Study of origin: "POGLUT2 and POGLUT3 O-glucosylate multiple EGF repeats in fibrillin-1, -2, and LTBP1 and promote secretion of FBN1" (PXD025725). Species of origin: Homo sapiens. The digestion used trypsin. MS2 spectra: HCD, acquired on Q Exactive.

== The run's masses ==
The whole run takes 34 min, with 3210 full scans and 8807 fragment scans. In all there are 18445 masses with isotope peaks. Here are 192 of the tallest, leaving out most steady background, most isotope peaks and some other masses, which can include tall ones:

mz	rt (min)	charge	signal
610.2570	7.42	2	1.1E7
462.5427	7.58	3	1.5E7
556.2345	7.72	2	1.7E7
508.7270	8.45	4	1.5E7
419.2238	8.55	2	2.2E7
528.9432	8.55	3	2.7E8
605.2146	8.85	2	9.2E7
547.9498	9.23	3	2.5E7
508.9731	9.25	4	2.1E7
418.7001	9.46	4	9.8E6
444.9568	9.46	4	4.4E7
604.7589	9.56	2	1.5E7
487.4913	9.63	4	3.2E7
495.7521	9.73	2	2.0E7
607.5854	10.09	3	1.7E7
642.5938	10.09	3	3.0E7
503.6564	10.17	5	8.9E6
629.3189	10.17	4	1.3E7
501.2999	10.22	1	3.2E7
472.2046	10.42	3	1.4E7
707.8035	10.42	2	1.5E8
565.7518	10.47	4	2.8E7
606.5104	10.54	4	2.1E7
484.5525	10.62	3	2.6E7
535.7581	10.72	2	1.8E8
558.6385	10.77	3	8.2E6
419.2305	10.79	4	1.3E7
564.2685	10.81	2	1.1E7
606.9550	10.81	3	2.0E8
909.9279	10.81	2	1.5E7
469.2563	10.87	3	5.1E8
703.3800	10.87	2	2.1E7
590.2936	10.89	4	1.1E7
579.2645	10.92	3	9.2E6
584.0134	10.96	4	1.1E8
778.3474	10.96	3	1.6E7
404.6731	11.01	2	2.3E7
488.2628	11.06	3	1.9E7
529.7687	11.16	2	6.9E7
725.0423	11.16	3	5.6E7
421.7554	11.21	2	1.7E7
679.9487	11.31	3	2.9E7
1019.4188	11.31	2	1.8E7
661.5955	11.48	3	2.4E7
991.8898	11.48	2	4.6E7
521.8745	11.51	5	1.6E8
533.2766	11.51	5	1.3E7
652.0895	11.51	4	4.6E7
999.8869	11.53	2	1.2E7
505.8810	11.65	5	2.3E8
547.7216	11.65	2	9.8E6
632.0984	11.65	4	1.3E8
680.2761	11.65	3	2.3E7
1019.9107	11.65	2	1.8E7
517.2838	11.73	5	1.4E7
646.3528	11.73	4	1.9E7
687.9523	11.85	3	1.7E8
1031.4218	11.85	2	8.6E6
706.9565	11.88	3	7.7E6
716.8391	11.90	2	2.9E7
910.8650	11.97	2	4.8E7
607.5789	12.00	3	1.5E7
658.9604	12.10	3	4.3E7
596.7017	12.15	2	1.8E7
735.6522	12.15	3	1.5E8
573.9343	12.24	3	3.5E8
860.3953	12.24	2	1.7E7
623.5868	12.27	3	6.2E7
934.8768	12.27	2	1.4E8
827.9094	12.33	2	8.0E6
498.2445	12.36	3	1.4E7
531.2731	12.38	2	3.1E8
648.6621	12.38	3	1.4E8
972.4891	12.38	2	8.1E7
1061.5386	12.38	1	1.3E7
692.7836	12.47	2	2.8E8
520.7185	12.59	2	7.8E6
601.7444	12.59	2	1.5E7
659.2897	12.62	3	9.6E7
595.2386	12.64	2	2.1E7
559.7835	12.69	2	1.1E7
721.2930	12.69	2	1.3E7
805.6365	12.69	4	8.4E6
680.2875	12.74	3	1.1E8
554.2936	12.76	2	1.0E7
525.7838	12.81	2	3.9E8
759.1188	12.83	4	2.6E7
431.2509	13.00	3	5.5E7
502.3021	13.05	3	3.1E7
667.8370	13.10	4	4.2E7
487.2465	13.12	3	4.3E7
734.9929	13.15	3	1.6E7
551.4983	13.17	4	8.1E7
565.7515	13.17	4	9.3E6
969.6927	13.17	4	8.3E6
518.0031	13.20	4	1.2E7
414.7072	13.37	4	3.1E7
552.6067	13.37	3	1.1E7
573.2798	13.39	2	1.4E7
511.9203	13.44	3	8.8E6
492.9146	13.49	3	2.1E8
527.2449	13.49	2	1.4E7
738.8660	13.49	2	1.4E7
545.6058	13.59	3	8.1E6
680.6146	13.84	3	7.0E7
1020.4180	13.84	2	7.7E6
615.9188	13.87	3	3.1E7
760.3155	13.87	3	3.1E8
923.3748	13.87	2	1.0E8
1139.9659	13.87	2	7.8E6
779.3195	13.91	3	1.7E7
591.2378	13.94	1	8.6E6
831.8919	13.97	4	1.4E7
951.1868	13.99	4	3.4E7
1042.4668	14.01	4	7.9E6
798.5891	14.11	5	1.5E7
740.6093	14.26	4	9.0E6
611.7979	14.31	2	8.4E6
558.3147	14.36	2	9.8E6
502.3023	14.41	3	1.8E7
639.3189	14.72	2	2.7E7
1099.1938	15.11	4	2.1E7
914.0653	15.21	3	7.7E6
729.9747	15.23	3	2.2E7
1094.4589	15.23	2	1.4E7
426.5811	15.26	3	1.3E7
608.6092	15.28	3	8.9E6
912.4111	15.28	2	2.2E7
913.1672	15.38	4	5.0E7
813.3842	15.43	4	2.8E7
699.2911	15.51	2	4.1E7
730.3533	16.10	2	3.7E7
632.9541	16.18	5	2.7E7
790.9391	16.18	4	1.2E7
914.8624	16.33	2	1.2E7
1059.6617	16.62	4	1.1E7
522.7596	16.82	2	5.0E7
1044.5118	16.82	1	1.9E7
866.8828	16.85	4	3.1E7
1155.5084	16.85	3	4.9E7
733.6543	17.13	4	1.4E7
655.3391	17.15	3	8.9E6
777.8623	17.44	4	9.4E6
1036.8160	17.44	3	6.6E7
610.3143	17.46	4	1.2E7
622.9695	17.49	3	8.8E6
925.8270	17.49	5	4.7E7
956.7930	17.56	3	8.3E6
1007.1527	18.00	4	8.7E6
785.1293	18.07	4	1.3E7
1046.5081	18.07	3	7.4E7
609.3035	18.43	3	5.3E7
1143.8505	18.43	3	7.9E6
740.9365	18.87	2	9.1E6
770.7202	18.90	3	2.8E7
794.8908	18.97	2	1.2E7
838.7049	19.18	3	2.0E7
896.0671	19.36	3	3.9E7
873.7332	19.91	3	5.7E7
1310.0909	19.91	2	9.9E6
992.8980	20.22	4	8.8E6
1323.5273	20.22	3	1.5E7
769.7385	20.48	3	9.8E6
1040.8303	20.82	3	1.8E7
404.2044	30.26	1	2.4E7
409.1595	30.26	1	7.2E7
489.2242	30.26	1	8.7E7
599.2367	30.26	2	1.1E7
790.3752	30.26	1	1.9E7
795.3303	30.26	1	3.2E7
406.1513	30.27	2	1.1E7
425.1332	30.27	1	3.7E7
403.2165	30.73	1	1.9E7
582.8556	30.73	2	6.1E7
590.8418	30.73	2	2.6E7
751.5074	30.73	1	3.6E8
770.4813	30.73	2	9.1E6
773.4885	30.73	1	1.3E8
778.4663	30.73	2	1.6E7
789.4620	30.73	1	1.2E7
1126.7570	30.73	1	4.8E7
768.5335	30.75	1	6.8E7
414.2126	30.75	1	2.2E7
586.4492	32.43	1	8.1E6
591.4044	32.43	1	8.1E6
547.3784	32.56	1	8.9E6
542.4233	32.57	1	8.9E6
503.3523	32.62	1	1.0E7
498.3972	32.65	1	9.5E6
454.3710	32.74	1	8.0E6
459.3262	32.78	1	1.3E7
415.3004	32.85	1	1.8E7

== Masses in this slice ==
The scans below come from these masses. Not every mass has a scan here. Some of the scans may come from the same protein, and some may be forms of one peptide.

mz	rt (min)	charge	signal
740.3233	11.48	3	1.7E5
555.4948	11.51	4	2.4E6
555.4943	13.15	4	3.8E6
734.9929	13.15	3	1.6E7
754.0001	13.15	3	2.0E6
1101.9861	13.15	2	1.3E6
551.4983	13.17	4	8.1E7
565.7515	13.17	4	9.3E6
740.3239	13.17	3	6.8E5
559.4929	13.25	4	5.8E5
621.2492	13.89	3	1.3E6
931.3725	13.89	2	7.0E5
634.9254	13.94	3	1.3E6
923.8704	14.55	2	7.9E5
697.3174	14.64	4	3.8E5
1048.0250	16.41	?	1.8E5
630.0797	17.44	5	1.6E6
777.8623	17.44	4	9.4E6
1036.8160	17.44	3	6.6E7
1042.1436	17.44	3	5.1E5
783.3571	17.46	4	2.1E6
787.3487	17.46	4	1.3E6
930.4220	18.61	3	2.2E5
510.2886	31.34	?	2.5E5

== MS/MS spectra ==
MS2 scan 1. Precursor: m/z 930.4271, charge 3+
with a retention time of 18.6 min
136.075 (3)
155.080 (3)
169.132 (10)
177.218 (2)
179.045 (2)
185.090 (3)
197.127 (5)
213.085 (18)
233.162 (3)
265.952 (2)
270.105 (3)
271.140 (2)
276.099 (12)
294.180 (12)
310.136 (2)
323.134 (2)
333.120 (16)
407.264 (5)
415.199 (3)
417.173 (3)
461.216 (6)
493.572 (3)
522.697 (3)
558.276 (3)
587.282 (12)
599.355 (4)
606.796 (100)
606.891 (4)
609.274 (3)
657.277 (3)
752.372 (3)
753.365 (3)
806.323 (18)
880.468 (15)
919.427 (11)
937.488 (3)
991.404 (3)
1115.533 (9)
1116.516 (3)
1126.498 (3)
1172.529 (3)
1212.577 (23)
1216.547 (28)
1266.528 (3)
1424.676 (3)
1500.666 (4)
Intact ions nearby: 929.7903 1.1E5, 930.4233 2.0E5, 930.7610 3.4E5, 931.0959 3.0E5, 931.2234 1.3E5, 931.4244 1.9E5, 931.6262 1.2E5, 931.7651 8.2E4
Fragment assignments: y11++ 606.796, y11 1212.577, y7 806.323, internal PD 213.085, y3 333.120, internal PPV 294.180, y2 276.099, b6 587.282, y8 919.427, internal VP-CO 169.132, y10 1115.533, y4 461.216, internal PPVI 407.264, internal VP 197.127, y10++ 558.276, y13 1424.676, y14-H2O++ 753.365, internal GP 155.080, b12 1266.528, internal GPD 270.105, internal FGPD 417.173, internal PD-CO 185.090, y1 179.045, internal PDP 310.136
Top candidate: IGFGPDPTFSSC[Carbamidomethyl]VPDPPVISEEKGPC[Carbamidomethyl] 0.90

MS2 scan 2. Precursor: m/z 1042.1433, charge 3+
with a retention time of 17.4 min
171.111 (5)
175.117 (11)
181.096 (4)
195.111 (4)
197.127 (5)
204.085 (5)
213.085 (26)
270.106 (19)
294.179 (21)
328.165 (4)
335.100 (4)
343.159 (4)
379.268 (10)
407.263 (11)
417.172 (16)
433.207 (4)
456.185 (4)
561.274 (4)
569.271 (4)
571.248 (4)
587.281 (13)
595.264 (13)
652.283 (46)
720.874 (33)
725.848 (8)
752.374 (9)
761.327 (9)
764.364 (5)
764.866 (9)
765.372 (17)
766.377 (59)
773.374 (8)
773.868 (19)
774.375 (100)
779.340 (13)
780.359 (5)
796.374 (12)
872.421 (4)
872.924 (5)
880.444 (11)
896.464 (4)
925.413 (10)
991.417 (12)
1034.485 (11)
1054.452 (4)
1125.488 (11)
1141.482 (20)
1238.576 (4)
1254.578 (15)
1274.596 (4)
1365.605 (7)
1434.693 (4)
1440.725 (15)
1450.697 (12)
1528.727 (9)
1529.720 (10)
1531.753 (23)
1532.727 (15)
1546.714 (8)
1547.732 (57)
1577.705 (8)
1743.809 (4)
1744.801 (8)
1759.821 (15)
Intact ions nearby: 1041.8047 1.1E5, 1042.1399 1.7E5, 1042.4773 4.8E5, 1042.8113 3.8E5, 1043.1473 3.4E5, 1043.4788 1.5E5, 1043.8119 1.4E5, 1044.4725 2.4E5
Fragment assignments: none made
Top candidate: unassigned

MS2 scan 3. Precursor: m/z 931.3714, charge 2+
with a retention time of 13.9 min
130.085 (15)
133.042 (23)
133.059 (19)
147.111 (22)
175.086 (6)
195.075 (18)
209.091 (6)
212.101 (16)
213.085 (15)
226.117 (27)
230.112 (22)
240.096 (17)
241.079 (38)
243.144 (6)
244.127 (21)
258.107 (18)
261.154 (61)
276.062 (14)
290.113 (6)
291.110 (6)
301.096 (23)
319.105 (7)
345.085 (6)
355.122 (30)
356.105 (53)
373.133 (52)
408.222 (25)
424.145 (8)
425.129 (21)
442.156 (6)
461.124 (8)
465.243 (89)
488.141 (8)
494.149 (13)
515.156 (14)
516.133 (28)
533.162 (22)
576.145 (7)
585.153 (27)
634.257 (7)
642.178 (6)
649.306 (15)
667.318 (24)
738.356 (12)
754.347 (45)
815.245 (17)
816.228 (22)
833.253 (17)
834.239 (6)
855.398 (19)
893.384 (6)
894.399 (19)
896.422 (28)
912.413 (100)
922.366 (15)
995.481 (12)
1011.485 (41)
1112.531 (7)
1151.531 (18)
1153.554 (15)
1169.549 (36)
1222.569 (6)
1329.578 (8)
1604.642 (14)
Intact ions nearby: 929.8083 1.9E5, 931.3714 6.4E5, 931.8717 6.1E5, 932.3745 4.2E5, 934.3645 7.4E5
Fragment assignments: y8 912.413, y4 465.243, y2 261.154, b3-NH3 356.105, b3 373.133, y6 754.347, y9 1011.485, b2-NH3 241.079, y11 1169.549, b3-H2O 355.122, b4-NH3 516.133, y3 408.222, y5 667.318, internal C[Carbamidomethyl]GT-H2O 301.096, immonium C(cam) 133.042, y1 147.111, a2 230.112, b4 533.162, y2-NH3 244.127, y7 855.398, y8-H2O 894.399, y11-H2O 1151.531, b2 258.107, b2-H2O 240.096, b7-H2O 833.253, y1-NH3 130.085, parent-H2O++ 922.366, internal DC[Carbamidomethyl] 276.062, y14 1604.642, b4-H2O 515.156, y12 1329.578, y10 1112.531, internal C[Carbamidomethyl]GT 319.105, b7-NH3 834.239, internal SW[Oxidation] 290.113, y2-H2O 243.144
Top candidate: QEDC[Carbamidomethyl]C[Carbamidomethyl]GTVGTSW[Oxidation]GFNK 0.90

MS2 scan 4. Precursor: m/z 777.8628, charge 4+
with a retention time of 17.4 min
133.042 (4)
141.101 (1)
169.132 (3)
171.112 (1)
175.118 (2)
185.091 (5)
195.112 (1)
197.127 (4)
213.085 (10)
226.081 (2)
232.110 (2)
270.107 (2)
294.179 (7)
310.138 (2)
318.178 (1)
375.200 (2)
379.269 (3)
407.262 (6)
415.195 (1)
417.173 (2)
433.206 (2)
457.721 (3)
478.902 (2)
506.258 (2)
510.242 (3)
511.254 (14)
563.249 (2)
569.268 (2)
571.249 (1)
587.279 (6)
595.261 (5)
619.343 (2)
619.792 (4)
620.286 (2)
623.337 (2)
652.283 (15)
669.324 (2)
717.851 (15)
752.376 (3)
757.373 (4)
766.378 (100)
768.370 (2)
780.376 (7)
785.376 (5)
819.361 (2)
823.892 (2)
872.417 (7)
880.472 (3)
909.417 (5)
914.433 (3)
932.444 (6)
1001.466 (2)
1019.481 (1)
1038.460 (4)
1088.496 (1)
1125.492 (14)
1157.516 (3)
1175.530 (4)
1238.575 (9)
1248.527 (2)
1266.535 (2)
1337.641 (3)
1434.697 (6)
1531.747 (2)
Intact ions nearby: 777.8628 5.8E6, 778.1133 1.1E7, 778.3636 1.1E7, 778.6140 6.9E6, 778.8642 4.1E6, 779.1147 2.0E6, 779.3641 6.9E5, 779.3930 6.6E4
Against scan 1, this peptide measures about 319.16 Da heavier. Shared peaks include that scan's b6 and b12. Moved by the same mass: that scan's y2 to 595.261 (y4 here), y3 to 652.283 (y5 here), y4 to 780.376 (y6 here), y7 to 1125.492 (y9 here), y8 to 1238.575 (y10 here).
Fragment assignments: y13++ 766.378, y5 652.283, y12++ 717.851, y9 1125.492, y13+++ 511.254, internal PD 213.085, y10 1238.575, y15++ 872.417, y6 780.376, internal PPV 294.179, y12 1434.697, b9 932.444, b6 587.279, internal PPVI 407.262, internal PD-CO 185.091, y4 595.261, b8 785.376, y7 909.417, y10++ 619.792, internal VP 197.127, immonium C(cam) 133.042, y13-H2O++ 757.373, y8 1038.460, y11 1337.641, b9-H2O 914.433, internal VP-CO 169.132, y13 1531.747, b12 1266.535, internal PDP 310.138, y11++ 669.324, internal FGPD 417.173, internal PPVISE 623.337, y14++ 823.892, internal GPD 270.107, y1 175.118, b4 375.200, b6-H2O 569.268, internal PDPPVI 619.343, y9++ 563.249, internal PDPPV 506.258, b12-H2O 1248.527, internal PTFS 433.206, b10-H2O 1001.466, y12+++ 478.902, internal PP 195.112, b11-H2O 1088.496, b3 318.178, b2 171.112, b10 1019.481
Top candidate: IGFGPDPTFSSC[Carbamidomethyl]VPDPPVISEEKGPC[Carbamidomethyl]YR 0.99

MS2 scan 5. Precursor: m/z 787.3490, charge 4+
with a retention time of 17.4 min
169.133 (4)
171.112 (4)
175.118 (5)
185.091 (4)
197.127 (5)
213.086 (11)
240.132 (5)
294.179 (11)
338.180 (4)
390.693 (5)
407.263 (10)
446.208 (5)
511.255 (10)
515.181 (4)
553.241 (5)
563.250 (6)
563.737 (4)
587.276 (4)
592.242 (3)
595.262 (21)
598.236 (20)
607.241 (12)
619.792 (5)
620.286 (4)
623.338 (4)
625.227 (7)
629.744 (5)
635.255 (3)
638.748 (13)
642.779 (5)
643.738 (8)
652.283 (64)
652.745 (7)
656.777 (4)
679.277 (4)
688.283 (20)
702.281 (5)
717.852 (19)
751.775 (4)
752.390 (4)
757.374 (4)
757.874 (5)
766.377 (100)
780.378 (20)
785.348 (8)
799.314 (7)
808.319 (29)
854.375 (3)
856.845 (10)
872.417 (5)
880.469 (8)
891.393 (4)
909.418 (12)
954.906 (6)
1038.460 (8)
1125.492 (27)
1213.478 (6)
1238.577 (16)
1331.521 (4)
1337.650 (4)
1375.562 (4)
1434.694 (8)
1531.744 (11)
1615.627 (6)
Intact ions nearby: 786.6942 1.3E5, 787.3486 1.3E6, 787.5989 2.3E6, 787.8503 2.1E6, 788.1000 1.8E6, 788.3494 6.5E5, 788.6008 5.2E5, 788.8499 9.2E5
Relative to scan 4, the neutral mass is about 37.94 Da heavier. Shared peaks include that scan's y10++, y11, y12, y12++, y13, y13++, y13+++ and y15++. Shifted by that mass: scan 4's b6 to 625.227.
Fragment assignments: y13++ 766.377, y5 652.283, y9 1125.492, y4 595.262, y6 780.378, y12++ 717.852, y10 1238.577, y7 909.418, internal PPV 294.179, internal PD 213.086, y13 1531.744, internal PPVI 407.263, y13+++ 511.255, y8 1038.460, y12 1434.694, b6 625.227, b15 1615.627, y9++ 563.250, y1 175.118, internal VP 197.127, y15++ 872.417, y13-H2O++ isotope 757.874, y6++ 390.693, y10++ 619.792, y7-H2O++ 446.208, internal PD-CO 185.091, y11 1337.650, internal PPVISE 623.338, internal VP-CO 169.133, y13-H2O++ 757.374, y2 338.180, b2 171.112, y5-NH3 635.255
Top candidate: IGFGPDPTFSSC[Carbamidomethyl]VPDPPVISEEKGPC[Carbamidomethyl]YR and a calcium ion in place of two protons (+37.947 Da), position not fixed by the fragments 0.90

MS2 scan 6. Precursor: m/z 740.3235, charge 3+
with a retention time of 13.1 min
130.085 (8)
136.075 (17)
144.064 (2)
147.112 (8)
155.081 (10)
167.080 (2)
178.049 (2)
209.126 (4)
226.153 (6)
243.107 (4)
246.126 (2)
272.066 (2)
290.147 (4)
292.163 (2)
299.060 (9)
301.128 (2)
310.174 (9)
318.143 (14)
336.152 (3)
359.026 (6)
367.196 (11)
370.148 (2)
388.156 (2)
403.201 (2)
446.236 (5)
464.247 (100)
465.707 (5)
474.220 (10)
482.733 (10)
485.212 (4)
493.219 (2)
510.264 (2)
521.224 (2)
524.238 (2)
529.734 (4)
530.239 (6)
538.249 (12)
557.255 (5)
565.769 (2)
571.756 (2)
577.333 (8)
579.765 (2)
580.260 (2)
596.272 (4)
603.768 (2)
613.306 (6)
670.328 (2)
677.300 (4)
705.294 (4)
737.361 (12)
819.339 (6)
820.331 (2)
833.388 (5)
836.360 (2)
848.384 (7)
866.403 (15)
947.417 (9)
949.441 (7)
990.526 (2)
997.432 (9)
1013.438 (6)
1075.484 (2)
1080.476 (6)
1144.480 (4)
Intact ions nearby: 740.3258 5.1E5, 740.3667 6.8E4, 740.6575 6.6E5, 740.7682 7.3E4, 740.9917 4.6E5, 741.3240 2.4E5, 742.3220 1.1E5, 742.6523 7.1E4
Fragment assignments: y4 464.247, immonium Y 136.075, y7 866.403, internal PGY 318.143, y6 737.361, b9++ 538.249, y3 367.196, b8++ 474.220, internal PG 155.081, y2 310.174, y1-NH3 130.085, y5 577.333, y1 147.112, y8-CH4SO 949.441, b2 226.153, y8 1013.438, b5 613.306, y9-CH4SO 1080.476, b9-NH3++ isotope 530.239, b8-NH3++ 465.707, b7 833.388, y4-H2O 446.236, internal PSYH 485.212, internal PSYHGY 705.294, b9-NH3++ 529.734, y9 1144.480, internal NQ 243.107, b2-NH3 209.126, y2-H2O 292.163, b6 670.328, b9 1075.484, internal YH 301.128, b10++ 603.768
Top candidate: KPSYHGYNQMM[Oxidation]EC[Carbamidomethyl]LPGYK 0.95

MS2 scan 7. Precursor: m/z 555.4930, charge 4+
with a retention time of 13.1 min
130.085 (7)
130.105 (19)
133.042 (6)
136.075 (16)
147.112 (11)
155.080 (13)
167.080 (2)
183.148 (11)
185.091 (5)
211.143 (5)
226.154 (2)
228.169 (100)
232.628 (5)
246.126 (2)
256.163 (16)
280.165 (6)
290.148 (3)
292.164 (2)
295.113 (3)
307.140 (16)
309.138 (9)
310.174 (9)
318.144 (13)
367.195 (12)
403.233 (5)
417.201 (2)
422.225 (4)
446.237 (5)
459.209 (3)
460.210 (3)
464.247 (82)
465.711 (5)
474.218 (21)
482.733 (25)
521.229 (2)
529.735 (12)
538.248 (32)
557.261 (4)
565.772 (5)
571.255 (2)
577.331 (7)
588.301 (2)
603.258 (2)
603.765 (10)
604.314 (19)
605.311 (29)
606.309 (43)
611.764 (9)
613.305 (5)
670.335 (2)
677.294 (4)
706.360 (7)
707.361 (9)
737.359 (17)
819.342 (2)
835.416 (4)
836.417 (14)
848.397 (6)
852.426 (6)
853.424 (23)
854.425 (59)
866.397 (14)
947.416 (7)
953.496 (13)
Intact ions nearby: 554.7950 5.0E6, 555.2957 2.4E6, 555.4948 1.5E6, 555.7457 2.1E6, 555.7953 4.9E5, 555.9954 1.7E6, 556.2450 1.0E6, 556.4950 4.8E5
The same neutral mass as scan 6, at another charge and at about the same time. A modification may sit on another residue here, which would move the fragments between the two sites. The peaks in common include scan 6's b9++, y1, y2, y3, y4, y5, y6 and y7.
Fragment assignments: y4 464.247, b9++ 538.248, b8++ 474.218, y6 737.359, immonium Y 136.075, y7 866.397, internal PGY 318.144, b9-NH3++ 529.735, y3 367.195, y1 147.112, y2 310.174, b10++ 611.764, y1-NH3 130.085, y5 577.331, immonium C(cam) 133.042, y7-H2O 848.397, b8-NH3++ 465.711, b5 613.305, y4++ 232.628, y4-H2O 446.237, y2-H2O 292.164, b7++ 417.201, b2 226.154
Top candidate: KPSYHGYNQM[Oxidation]MEC[Carbamidomethyl]LPGYK 0.60; alternatively KPSYHGYNQMM[Oxidation]EC[Carbamidomethyl]LPGYK 0.40
Localization is not certain.

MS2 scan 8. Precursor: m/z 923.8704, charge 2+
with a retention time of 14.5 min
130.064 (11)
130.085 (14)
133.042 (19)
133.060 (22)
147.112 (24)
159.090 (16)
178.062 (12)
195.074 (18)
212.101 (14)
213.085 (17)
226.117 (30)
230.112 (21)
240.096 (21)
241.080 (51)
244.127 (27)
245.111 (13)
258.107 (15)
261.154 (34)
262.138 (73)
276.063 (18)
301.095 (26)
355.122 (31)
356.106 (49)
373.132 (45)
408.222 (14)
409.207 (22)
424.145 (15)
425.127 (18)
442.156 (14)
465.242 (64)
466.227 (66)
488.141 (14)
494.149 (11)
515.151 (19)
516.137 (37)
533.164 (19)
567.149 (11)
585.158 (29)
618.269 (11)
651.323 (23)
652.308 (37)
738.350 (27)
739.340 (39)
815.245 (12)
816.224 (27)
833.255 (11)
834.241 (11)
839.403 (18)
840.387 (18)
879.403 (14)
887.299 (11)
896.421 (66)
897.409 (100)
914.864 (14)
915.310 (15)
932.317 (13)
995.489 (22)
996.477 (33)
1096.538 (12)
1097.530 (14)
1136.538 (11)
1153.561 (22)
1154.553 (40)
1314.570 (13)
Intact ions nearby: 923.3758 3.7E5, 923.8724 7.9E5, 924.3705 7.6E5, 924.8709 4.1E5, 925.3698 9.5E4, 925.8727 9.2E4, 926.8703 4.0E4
Against scan 3, this peptide measures about 15.00 Da lighter. Shared peaks include that scan's b2, b3, b4 and y1. Moved by the same mass: scan 3's y5 to 652.308, y6 to 739.340, y7 to 840.387, y8 to 897.409, y9 to 996.477.
Fragment assignments: y8 897.409, y2 262.138, y4 466.227, b2-NH3 241.080, b3-NH3 356.106, b3 373.132, y11 1154.553, y6 739.340, y5 652.308, b4-NH3 516.137, y9 996.477, b3-H2O 355.122, y2-H2O 244.127, y1 147.112, y3 409.207, a2 230.112, b2-H2O 240.096, b4 533.164, immonium C(cam) 133.042, b4-H2O 515.151, y7 840.387, internal DC[Carbamidomethyl] 276.063, immonium W 159.090, b2 258.107, y10 1097.530, parent-H2O++ 914.864, y8-H2O 879.403, y1-NH3 130.085, y12 1314.570, y2-NH3 245.111, b8-H2O 932.317, y11-H2O 1136.538, b7-H2O 833.255, b7-NH3 834.241
Top candidate: QEDC[Carbamidomethyl]C[Carbamidomethyl]GTVGTSWGFN[Deamidated]K 0.90

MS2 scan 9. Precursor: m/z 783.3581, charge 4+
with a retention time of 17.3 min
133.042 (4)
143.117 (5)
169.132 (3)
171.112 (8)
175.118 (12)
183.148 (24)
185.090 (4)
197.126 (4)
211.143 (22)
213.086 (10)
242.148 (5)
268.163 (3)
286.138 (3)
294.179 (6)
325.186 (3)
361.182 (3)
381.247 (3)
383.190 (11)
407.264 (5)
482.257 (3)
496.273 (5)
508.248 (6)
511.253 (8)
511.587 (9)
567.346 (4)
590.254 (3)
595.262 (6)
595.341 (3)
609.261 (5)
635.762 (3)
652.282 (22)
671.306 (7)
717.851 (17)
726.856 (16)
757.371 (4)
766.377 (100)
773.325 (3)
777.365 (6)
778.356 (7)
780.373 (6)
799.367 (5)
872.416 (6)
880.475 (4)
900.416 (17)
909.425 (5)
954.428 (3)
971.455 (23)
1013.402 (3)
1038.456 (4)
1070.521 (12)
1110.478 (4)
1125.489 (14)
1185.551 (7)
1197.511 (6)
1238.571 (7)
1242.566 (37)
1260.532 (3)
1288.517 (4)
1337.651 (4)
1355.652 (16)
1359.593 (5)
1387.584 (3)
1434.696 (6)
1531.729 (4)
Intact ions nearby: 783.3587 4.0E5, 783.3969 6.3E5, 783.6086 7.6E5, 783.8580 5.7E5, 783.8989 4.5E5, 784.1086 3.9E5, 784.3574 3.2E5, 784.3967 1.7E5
Against scan 4, this peptide measures about 21.98 Da heavier. Recurring here: scan 4's y9, y10, y11, y12, y12++, y13++, y13+++ and y15++. Moved by the same mass: that scan's b6 to 609.261, b9 to 954.428, b12 to 1288.517.
Fragment assignments: y13++ 766.377, y5 652.282, y12++ 717.851, y9 1125.489, y1 175.118, internal PD 213.086, y13+++ isotope 511.587, b2 171.112, y13+++ 511.253, y10 1238.571, y6 780.373, y15++ 872.416, y12 1434.696, y4 595.262, internal PPV 294.179, a13 1359.593, internal PPVI 407.264, a2 143.117, b6 609.261, y7 909.425, b12 1288.517, y13-H2O++ 757.371, y11 1337.651, immonium C(cam) 133.042, internal VP 197.126, internal PD-CO 185.090, b11-H2O 1110.478, y8 1038.456, b9 954.428, b13 1387.584, a12 1260.532, internal VP-CO 169.132
Top candidate: IGFGPDPTFSSC[Carbamidomethyl]VPDPPVISEEKGPC[Carbamidomethyl]YR with a sodium ion in place of a proton (+21.982 Da) (unlocalised) 0.90

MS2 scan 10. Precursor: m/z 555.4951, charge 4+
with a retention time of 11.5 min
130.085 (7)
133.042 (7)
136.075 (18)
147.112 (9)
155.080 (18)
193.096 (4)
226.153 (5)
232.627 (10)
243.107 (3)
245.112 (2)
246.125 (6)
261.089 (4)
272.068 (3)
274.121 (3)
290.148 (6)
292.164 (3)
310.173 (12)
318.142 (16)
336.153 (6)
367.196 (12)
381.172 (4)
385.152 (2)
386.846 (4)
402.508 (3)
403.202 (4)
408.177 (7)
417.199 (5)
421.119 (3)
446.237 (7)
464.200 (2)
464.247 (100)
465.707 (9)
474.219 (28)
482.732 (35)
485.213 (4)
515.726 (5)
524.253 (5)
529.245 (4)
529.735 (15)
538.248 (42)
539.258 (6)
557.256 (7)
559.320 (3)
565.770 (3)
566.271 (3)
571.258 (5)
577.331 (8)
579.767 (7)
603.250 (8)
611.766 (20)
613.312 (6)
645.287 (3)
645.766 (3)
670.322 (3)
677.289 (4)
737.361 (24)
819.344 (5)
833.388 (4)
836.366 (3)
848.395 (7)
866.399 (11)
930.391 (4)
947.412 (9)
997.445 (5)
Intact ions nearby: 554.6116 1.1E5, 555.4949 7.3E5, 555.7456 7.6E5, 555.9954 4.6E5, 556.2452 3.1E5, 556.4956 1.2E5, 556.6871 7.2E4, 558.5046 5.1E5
Same neutral mass as scan 6, in a different charge state, but 2 min earlier. A modification may sit on another residue here, which would move the fragments between the two sites. Recurring here: that scan's b9++, y1, y2, y3, y4, y5, y6 and y7.
Fragment assignments: y4 464.247, b9++ 538.248, b8++ 474.219, y6 737.361, b10++ 611.766, immonium Y 136.075, internal PG 155.080, internal PGY 318.142, b9-NH3++ 529.735, y2 310.173, y3 367.196, y7 866.399, y4++ 232.627, y1 147.112, b8-NH3++ 465.707, y5 577.331, b10-NH3++ 603.250, b10+++ 408.177, y4-H2O 446.237, y7-H2O 848.395, y1-NH3 130.085, immonium C(cam) 133.042, b5 613.312, internal C[Carbamidomethyl]L-CO 246.125, b7++ 417.199, y8 997.445, b2 226.153, b7 833.388, internal PSYH 485.213, b9-H2O++ 529.245, internal ME 261.089, b11++ 677.289, internal MEC[Carbamidomethyl] 421.119, y2-H2O 292.164, internal NQ 243.107, internal C[Carbamidomethyl]L 274.121, b6 670.322
Top candidate: KPSYHGYNQM[Oxidation]MEC[Carbamidomethyl]LPGYK 0.98

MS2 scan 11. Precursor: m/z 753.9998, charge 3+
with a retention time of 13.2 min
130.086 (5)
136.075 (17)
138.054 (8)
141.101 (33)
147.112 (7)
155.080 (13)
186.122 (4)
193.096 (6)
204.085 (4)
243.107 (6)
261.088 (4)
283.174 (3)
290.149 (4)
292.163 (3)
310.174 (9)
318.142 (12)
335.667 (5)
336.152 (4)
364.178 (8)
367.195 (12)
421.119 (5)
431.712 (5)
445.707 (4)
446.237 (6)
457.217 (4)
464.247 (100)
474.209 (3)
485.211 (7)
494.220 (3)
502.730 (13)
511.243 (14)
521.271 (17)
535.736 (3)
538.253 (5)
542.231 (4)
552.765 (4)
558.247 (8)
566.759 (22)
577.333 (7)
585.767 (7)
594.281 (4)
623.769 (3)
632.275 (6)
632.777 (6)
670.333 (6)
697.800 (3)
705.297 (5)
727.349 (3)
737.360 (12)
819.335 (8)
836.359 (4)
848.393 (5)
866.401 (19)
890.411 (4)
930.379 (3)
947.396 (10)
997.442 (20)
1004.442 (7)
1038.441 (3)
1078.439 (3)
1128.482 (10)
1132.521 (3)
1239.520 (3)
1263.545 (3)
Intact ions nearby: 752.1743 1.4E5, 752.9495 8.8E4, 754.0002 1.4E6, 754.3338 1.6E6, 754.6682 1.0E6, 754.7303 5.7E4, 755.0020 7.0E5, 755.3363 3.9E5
Relative to scan 10, the neutral mass is about 41.03 Da heavier. The peaks in common include that scan's y1, y2, y3, y4, y5, y6, y7 and y8. Moved by the same mass, divided by the ion's charge: that scan's b10++ to 632.275, b11++ to 697.800.
Fragment assignments: y4 464.247, b9++ 566.759, y8 997.442, y7 866.401, immonium Y 136.075, internal PG 155.080, b8++ 502.730, y6 737.360, y3 367.195, internal PGY 318.142, b15++ 947.396, y9 1128.482, y2 310.174, b6++ 364.178, b9-NH3++ 558.247, internal PSYH 485.211, y5 577.333, y1 147.112, b8 1004.442, y4-H2O 446.237, b5 670.333, b10++ isotope 632.777, internal NQ 243.107, b10++ 632.275, y7-H2O 848.393, y1-NH3 130.086, internal MEC[Carbamidomethyl] 421.119, b5++ 335.667, internal PSYHGY 705.297, b7 890.411, b7++ 445.707, internal PSYHG 542.231, internal ME 261.088, b1 186.122, b9 1132.521, y2-H2O 292.163, b6 727.349, b2 283.174, b11++ 697.800, b10 1263.545, b8-NH3++ 494.220, y10-NH3 1239.520, b10-NH3++ 623.769
Top candidate: [Carbamidomethyl]-KPSYHGYNQMMEC[Carbamidomethyl]LPGYK 0.80; alternatively K[Carbamidomethyl]PSYHGYNQMMEC[Carbamidomethyl]LPGYK 0.10
Localization is not certain.

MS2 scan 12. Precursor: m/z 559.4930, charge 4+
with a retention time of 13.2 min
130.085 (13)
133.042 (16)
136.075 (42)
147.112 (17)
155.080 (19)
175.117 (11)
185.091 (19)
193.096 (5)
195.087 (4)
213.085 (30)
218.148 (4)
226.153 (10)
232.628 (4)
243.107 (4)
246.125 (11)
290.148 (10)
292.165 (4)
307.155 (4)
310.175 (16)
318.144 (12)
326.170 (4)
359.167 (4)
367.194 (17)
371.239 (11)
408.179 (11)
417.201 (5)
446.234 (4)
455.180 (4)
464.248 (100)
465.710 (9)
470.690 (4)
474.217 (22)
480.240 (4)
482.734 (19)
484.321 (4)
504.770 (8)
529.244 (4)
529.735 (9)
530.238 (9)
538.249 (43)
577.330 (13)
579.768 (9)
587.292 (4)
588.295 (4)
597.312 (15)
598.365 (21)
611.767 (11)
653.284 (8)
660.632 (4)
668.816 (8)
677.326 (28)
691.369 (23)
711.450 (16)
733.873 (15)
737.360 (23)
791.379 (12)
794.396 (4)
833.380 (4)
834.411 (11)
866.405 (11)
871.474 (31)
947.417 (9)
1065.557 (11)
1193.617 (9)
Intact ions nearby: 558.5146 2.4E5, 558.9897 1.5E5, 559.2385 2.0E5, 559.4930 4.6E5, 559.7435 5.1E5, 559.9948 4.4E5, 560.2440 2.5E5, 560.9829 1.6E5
Relative to scan 10, this peptide measures about 15.99 Da heavier. Recurring here: scan 10's y1, y2, y3, y4, y4++, y5, y6 and y7.
Fragment assignments: y4 464.248, b9++ 538.249, immonium Y 136.075, y6 737.360, b8++ 474.217, internal PS 185.091, internal PG 155.080, y1 147.112, y3 367.194, immonium C(cam) 133.042, y2 310.175, y1-NH3 130.085, y5 577.330, internal PGY 318.144, b10++ 611.767, y7 866.405, b10+++ 408.179, b2 226.153, b9-NH3++ isotope 530.238, b9-NH3++ 529.735, b8-NH3++ 465.710, b7++ 417.201, y4++ 232.628, y2-H2O 292.165, y4-H2O 446.234, b5++ 307.155, internal NQ 243.107, internal HG 195.087, b7 833.380, b9-H2O++ 529.244, b9+++ 359.167
Top candidate: KPSYHGYNQM[Oxidation]M[Oxidation]EC[Carbamidomethyl]LPGYK 0.99

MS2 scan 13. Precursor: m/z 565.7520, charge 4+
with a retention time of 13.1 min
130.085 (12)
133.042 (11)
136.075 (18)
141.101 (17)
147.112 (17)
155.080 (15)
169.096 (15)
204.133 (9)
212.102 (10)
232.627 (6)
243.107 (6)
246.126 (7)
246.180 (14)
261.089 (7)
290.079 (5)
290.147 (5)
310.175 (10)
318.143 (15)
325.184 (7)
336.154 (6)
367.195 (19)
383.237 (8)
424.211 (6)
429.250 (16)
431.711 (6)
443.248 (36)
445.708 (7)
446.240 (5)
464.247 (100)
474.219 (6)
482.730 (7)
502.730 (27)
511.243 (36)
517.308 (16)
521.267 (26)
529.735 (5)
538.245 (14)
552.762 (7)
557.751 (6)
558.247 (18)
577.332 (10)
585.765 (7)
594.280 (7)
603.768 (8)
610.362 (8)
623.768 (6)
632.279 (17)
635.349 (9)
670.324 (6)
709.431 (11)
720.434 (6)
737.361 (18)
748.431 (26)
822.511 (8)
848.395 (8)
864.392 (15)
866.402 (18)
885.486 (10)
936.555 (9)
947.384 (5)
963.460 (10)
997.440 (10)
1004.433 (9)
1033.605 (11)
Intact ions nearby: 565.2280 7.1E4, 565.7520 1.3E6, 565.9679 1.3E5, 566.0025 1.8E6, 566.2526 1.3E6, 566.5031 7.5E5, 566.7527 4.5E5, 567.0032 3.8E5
Against scan 12, the neutral mass is about 25.04 Da heavier. The peaks in common include that scan's y1, y2, y3, y4, y4++, y5, y6 and y7.
Fragment assignments: y4 464.247, b8++ 502.730, y3 367.195, immonium Y 136.075, y7 866.402, y6 737.361, b9-NH3++ 558.247, b10++ 632.279, y1 147.112, internal PGY 318.143, y1-NH3 130.085, immonium C(cam) 133.042, y2 310.175, y5 577.332, y8 997.440, y7-H2O 848.395, b7++ 445.708, y4++ 232.627, b5 670.324, b9-H2O++ 557.751, b10-NH3++ 623.768, y4-H2O 446.240
Top candidate: [Carbamidomethyl]-KPSYHGYNQMMEC[Carbamidomethyl]LPGYK 0.65; alternatively K[Carbamidomethyl]PSYHGYNQMMEC[Carbamidomethyl]LPGYK 0.05
Localization is not certain.

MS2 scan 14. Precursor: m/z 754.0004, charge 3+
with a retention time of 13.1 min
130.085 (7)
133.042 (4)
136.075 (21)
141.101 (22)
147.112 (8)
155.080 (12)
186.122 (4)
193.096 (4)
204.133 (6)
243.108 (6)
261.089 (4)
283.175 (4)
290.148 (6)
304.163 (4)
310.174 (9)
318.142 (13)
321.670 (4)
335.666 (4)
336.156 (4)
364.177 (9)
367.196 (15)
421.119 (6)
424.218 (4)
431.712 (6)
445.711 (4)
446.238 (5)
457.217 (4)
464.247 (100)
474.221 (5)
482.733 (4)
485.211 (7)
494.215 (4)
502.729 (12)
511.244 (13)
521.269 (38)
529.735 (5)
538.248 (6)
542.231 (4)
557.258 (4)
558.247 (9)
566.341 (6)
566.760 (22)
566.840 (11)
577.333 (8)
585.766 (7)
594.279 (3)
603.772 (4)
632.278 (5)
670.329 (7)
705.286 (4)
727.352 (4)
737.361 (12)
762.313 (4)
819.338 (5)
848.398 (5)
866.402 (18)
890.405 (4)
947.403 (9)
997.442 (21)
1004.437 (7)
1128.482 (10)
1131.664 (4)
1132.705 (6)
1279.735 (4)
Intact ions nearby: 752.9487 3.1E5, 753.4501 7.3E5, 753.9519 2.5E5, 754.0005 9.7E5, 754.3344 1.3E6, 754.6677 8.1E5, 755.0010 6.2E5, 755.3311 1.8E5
Relative to scan 12, the neutral mass is about 25.04 Da heavier. The peaks in common include that scan's y1, y2, y3, y4, y5, y6 and y7.
Fragment assignments: y4 464.247, b9++ 566.760, immonium Y 136.075, y8 997.442, y7 866.402, y3 367.196, internal PGY 318.142, b8++ 502.729, internal PG 155.080, y6 737.361, y9 1128.482, y2 310.174, b6++ 364.177, b15++ 947.403, b9-NH3++ 558.247, y5 577.333, y1 147.112, b5 670.329, y1-NH3 130.085, internal PSYH 485.211, internal MEC[Carbamidomethyl] 421.119, internal NQ 243.108, b10++ 632.278, y7-H2O 848.398, y4-H2O 446.238, b5++ 335.666, internal ME 261.089, internal PSYHG 542.231, b12++ 762.313, b7 890.405, b7++ 445.711, b2 283.175, b1 186.122, b8-NH3++ 494.215, immonium C(cam) 133.042, b6 727.352
Top candidate: [Carbamidomethyl]-KPSYHGYNQMMEC[Carbamidomethyl]LPGYK 0.70; alternatively K[Carbamidomethyl]PSYHGYNQMMEC[Carbamidomethyl]LPGYK 0.05
Localization is not certain.

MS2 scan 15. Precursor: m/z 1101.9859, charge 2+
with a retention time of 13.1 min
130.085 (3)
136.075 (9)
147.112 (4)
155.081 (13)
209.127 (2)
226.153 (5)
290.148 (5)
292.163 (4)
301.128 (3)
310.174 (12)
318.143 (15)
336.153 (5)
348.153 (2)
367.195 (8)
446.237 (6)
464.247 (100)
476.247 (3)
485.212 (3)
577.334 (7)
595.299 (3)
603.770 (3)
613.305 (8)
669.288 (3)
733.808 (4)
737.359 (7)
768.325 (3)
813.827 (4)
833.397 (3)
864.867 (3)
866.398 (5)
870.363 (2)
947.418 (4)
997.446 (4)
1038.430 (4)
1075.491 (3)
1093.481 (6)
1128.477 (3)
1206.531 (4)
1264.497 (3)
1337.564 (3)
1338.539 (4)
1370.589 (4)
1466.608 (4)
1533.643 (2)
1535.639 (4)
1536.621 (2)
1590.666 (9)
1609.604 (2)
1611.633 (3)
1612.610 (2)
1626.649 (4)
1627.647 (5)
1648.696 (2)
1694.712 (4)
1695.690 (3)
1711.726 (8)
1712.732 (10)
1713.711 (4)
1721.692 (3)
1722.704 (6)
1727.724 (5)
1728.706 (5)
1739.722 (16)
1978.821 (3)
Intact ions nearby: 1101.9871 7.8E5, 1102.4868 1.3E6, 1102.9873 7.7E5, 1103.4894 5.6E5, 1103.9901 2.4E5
Relative to scan 6, this peptide measures about 15.99 Da lighter. Recurring here: scan 6's b10++, y1, y2, y3, y4, y5, y6 and y7. Shifted by that mass: that scan's y8 to 997.446, y9 to 1128.477.
Fragment assignments: y4 464.247, b14 1739.722, internal PGY 318.143, internal PG 155.081, y2 310.174, a14 isotope 1712.732, y13 1590.666, immonium Y 136.075, b5 613.305, y3 367.195, a14 1711.726, y5 577.334, y6 737.359, parent-NH3++ 1093.481, y4-H2O 446.237, b14-NH3 1722.704, b2 226.153, b13 isotope 1627.647, y14 1727.724, y7 866.398, b12 1466.608, y8 997.446, b13 1626.649, y1 147.112, b13++ 813.827, b10 1206.531, b12++ 733.808, y2-H2O 292.163, y11 1370.589, internal PSYH 485.212, b11++ 669.288, b10++ 603.770, y1-NH3 130.085, b11 1337.564, b5-H2O 595.299, b4 476.247, y9 1128.477, internal YH 301.128, b9 1075.491, internal PSY 348.153, b14++ 870.363, b13-NH3 1609.604, y12 1533.643, b2-NH3 209.127
Top candidate: KPSYHGYNQMMEC[Carbamidomethyl]LPGYK 0.99

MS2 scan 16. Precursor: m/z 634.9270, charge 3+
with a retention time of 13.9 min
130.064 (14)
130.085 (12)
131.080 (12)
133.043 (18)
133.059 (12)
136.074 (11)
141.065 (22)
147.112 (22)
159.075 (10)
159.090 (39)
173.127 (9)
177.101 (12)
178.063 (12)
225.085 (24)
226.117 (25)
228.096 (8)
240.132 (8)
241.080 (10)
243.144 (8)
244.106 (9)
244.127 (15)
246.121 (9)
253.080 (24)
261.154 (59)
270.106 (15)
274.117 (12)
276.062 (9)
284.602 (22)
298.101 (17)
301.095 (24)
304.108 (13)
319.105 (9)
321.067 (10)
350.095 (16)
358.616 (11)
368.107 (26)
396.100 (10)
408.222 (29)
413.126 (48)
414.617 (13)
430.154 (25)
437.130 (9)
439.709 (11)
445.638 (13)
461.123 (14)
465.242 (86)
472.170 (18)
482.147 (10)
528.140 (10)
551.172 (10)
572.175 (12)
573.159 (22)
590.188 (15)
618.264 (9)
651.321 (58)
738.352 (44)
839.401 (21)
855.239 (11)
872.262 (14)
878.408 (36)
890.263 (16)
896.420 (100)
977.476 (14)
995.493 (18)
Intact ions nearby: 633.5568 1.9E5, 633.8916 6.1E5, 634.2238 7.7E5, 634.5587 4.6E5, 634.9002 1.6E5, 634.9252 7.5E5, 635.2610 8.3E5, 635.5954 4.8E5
Against scan 3, this peptide measures about 41.03 Da heavier. Shared peaks include that scan's y1, y2, y3 and y4. Moved by the same mass: that scan's y7 to 896.420 (y8 here).
Fragment assignments: y8 896.420, y4 465.242, y2 261.154, y5 651.321, b3-NH3 413.126, y6 738.352, immonium W 159.090, y8-H2O 878.408, y3 408.222, b3 430.154, internal C[Carbamidomethyl]GT-H2O 301.095, b4-NH3 573.159, internal GT-H2O 141.065, y1 147.112, y7 839.401, immonium C(cam) 133.043, y9 995.493, b2-NH3 298.101, b7-H2O 890.263, y2-NH3 244.127, b4 590.188, y9-H2O 977.476, internal SW 274.117, y2++ 131.080, b4-H2O 572.175, y1-NH3 130.085, y8-H2O++ 439.709, internal GT 159.075, internal C[Carbamidomethyl]C[Carbamidomethyl] 321.067, internal DC[Carbamidomethyl] 276.062, internal C[Carbamidomethyl]GT 319.105, internal WG 244.106, internal SW-CO 246.121, y2-H2O 243.144
Top candidate: [Carbamidomethyl]-QEDC[Carbamidomethyl]C[Carbamidomethyl]GTVGTSWGFNK 0.55; alternatively QE[Carbamidomethyl]DC[Carbamidomethyl]C[Carbamidomethyl]GTVGTSWGFNK 0.10; alternatively QED[Carbamidomethyl]C[Carbamidomethyl]C[Carbamidomethyl]GTVGTSWGFNK 0.05
Localization is not certain.

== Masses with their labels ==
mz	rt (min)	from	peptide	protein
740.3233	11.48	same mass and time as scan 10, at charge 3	KPSYHGYNQM[Oxidation]MEC[Carbamidomethyl]LPGYK	LTBP1
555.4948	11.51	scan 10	KPSYHGYNQM[Oxidation]MEC[Carbamidomethyl]LPGYK	LTBP1
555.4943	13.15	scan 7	KPSYHGYNQM[Oxidation]MEC[Carbamidomethyl]LPGYK (site uncertain)	LTBP1
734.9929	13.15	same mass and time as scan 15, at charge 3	KPSYHGYNQMMEC[Carbamidomethyl]LPGYK	LTBP1
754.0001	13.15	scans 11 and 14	[Carbamidomethyl]-KPSYHGYNQMMEC[Carbamidomethyl]LPGYK (site uncertain)	LTBP1
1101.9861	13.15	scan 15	KPSYHGYNQMMEC[Carbamidomethyl]LPGYK	LTBP1
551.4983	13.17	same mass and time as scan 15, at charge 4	KPSYHGYNQMMEC[Carbamidomethyl]LPGYK	LTBP1
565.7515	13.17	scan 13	[Carbamidomethyl]-KPSYHGYNQMMEC[Carbamidomethyl]LPGYK (uncertain)	LTBP1, if the peptide is right
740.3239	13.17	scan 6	KPSYHGYNQMM[Oxidation]EC[Carbamidomethyl]LPGYK	LTBP1
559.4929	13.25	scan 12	KPSYHGYNQM[Oxidation]M[Oxidation]EC[Carbamidomethyl]LPGYK	LTBP1
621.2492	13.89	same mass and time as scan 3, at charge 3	QEDC[Carbamidomethyl]C[Carbamidomethyl]GTVGTSW[Oxidation]GFNK	LTBP1
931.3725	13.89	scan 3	QEDC[Carbamidomethyl]C[Carbamidomethyl]GTVGTSW[Oxidation]GFNK	LTBP1
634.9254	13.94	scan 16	[Carbamidomethyl]-QEDC[Carbamidomethyl]C[Carbamidomethyl]GTVGTSWGFNK (uncertain)	LTBP1, if the peptide is right
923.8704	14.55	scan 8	QEDC[Carbamidomethyl]C[Carbamidomethyl]GTVGTSWGFN[Deamidated]K	LTBP1
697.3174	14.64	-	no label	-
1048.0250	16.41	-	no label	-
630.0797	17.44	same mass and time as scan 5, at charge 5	IGFGPDPTFSSC[Carbamidomethyl]VPDPPVISEEKGPC[Carbamidomethyl]YR + a calcium ion in place of two protons (+37.947 Da) (site open)	LTBP1
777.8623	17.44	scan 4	IGFGPDPTFSSC[Carbamidomethyl]VPDPPVISEEKGPC[Carbamidomethyl]YR	LTBP1
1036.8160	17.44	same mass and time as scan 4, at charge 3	IGFGPDPTFSSC[Carbamidomethyl]VPDPPVISEEKGPC[Carbamidomethyl]YR	LTBP1
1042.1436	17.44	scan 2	no label	-
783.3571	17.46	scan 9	IGFGPDPTFSSC[Carbamidomethyl]VPDPPVISEEKGPC[Carbamidomethyl]YR with a sodium ion in place of a proton (+21.982 Da); the site is not settled	LTBP1
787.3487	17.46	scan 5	IGFGPDPTFSSC[Carbamidomethyl]VPDPPVISEEKGPC[Carbamidomethyl]YR plus a calcium ion in place of two protons (+37.947 Da), site not determined	LTBP1
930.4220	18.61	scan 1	IGFGPDPTFSSC[Carbamidomethyl]VPDPPVISEEKGPC[Carbamidomethyl]	LTBP1
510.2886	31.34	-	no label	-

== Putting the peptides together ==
- Scans 1, 3, 4, 5, 6, 7, 8, 9, 10, 11, 12 and 15: 4 peptides of Latent-transforming growth factor beta-binding protein 1 (LTBP1, Q14766). These scans cover residues 578-593, 600-617 and 654-681 of its 1721 residues. Scans 13, 14 and 16 may belong here too.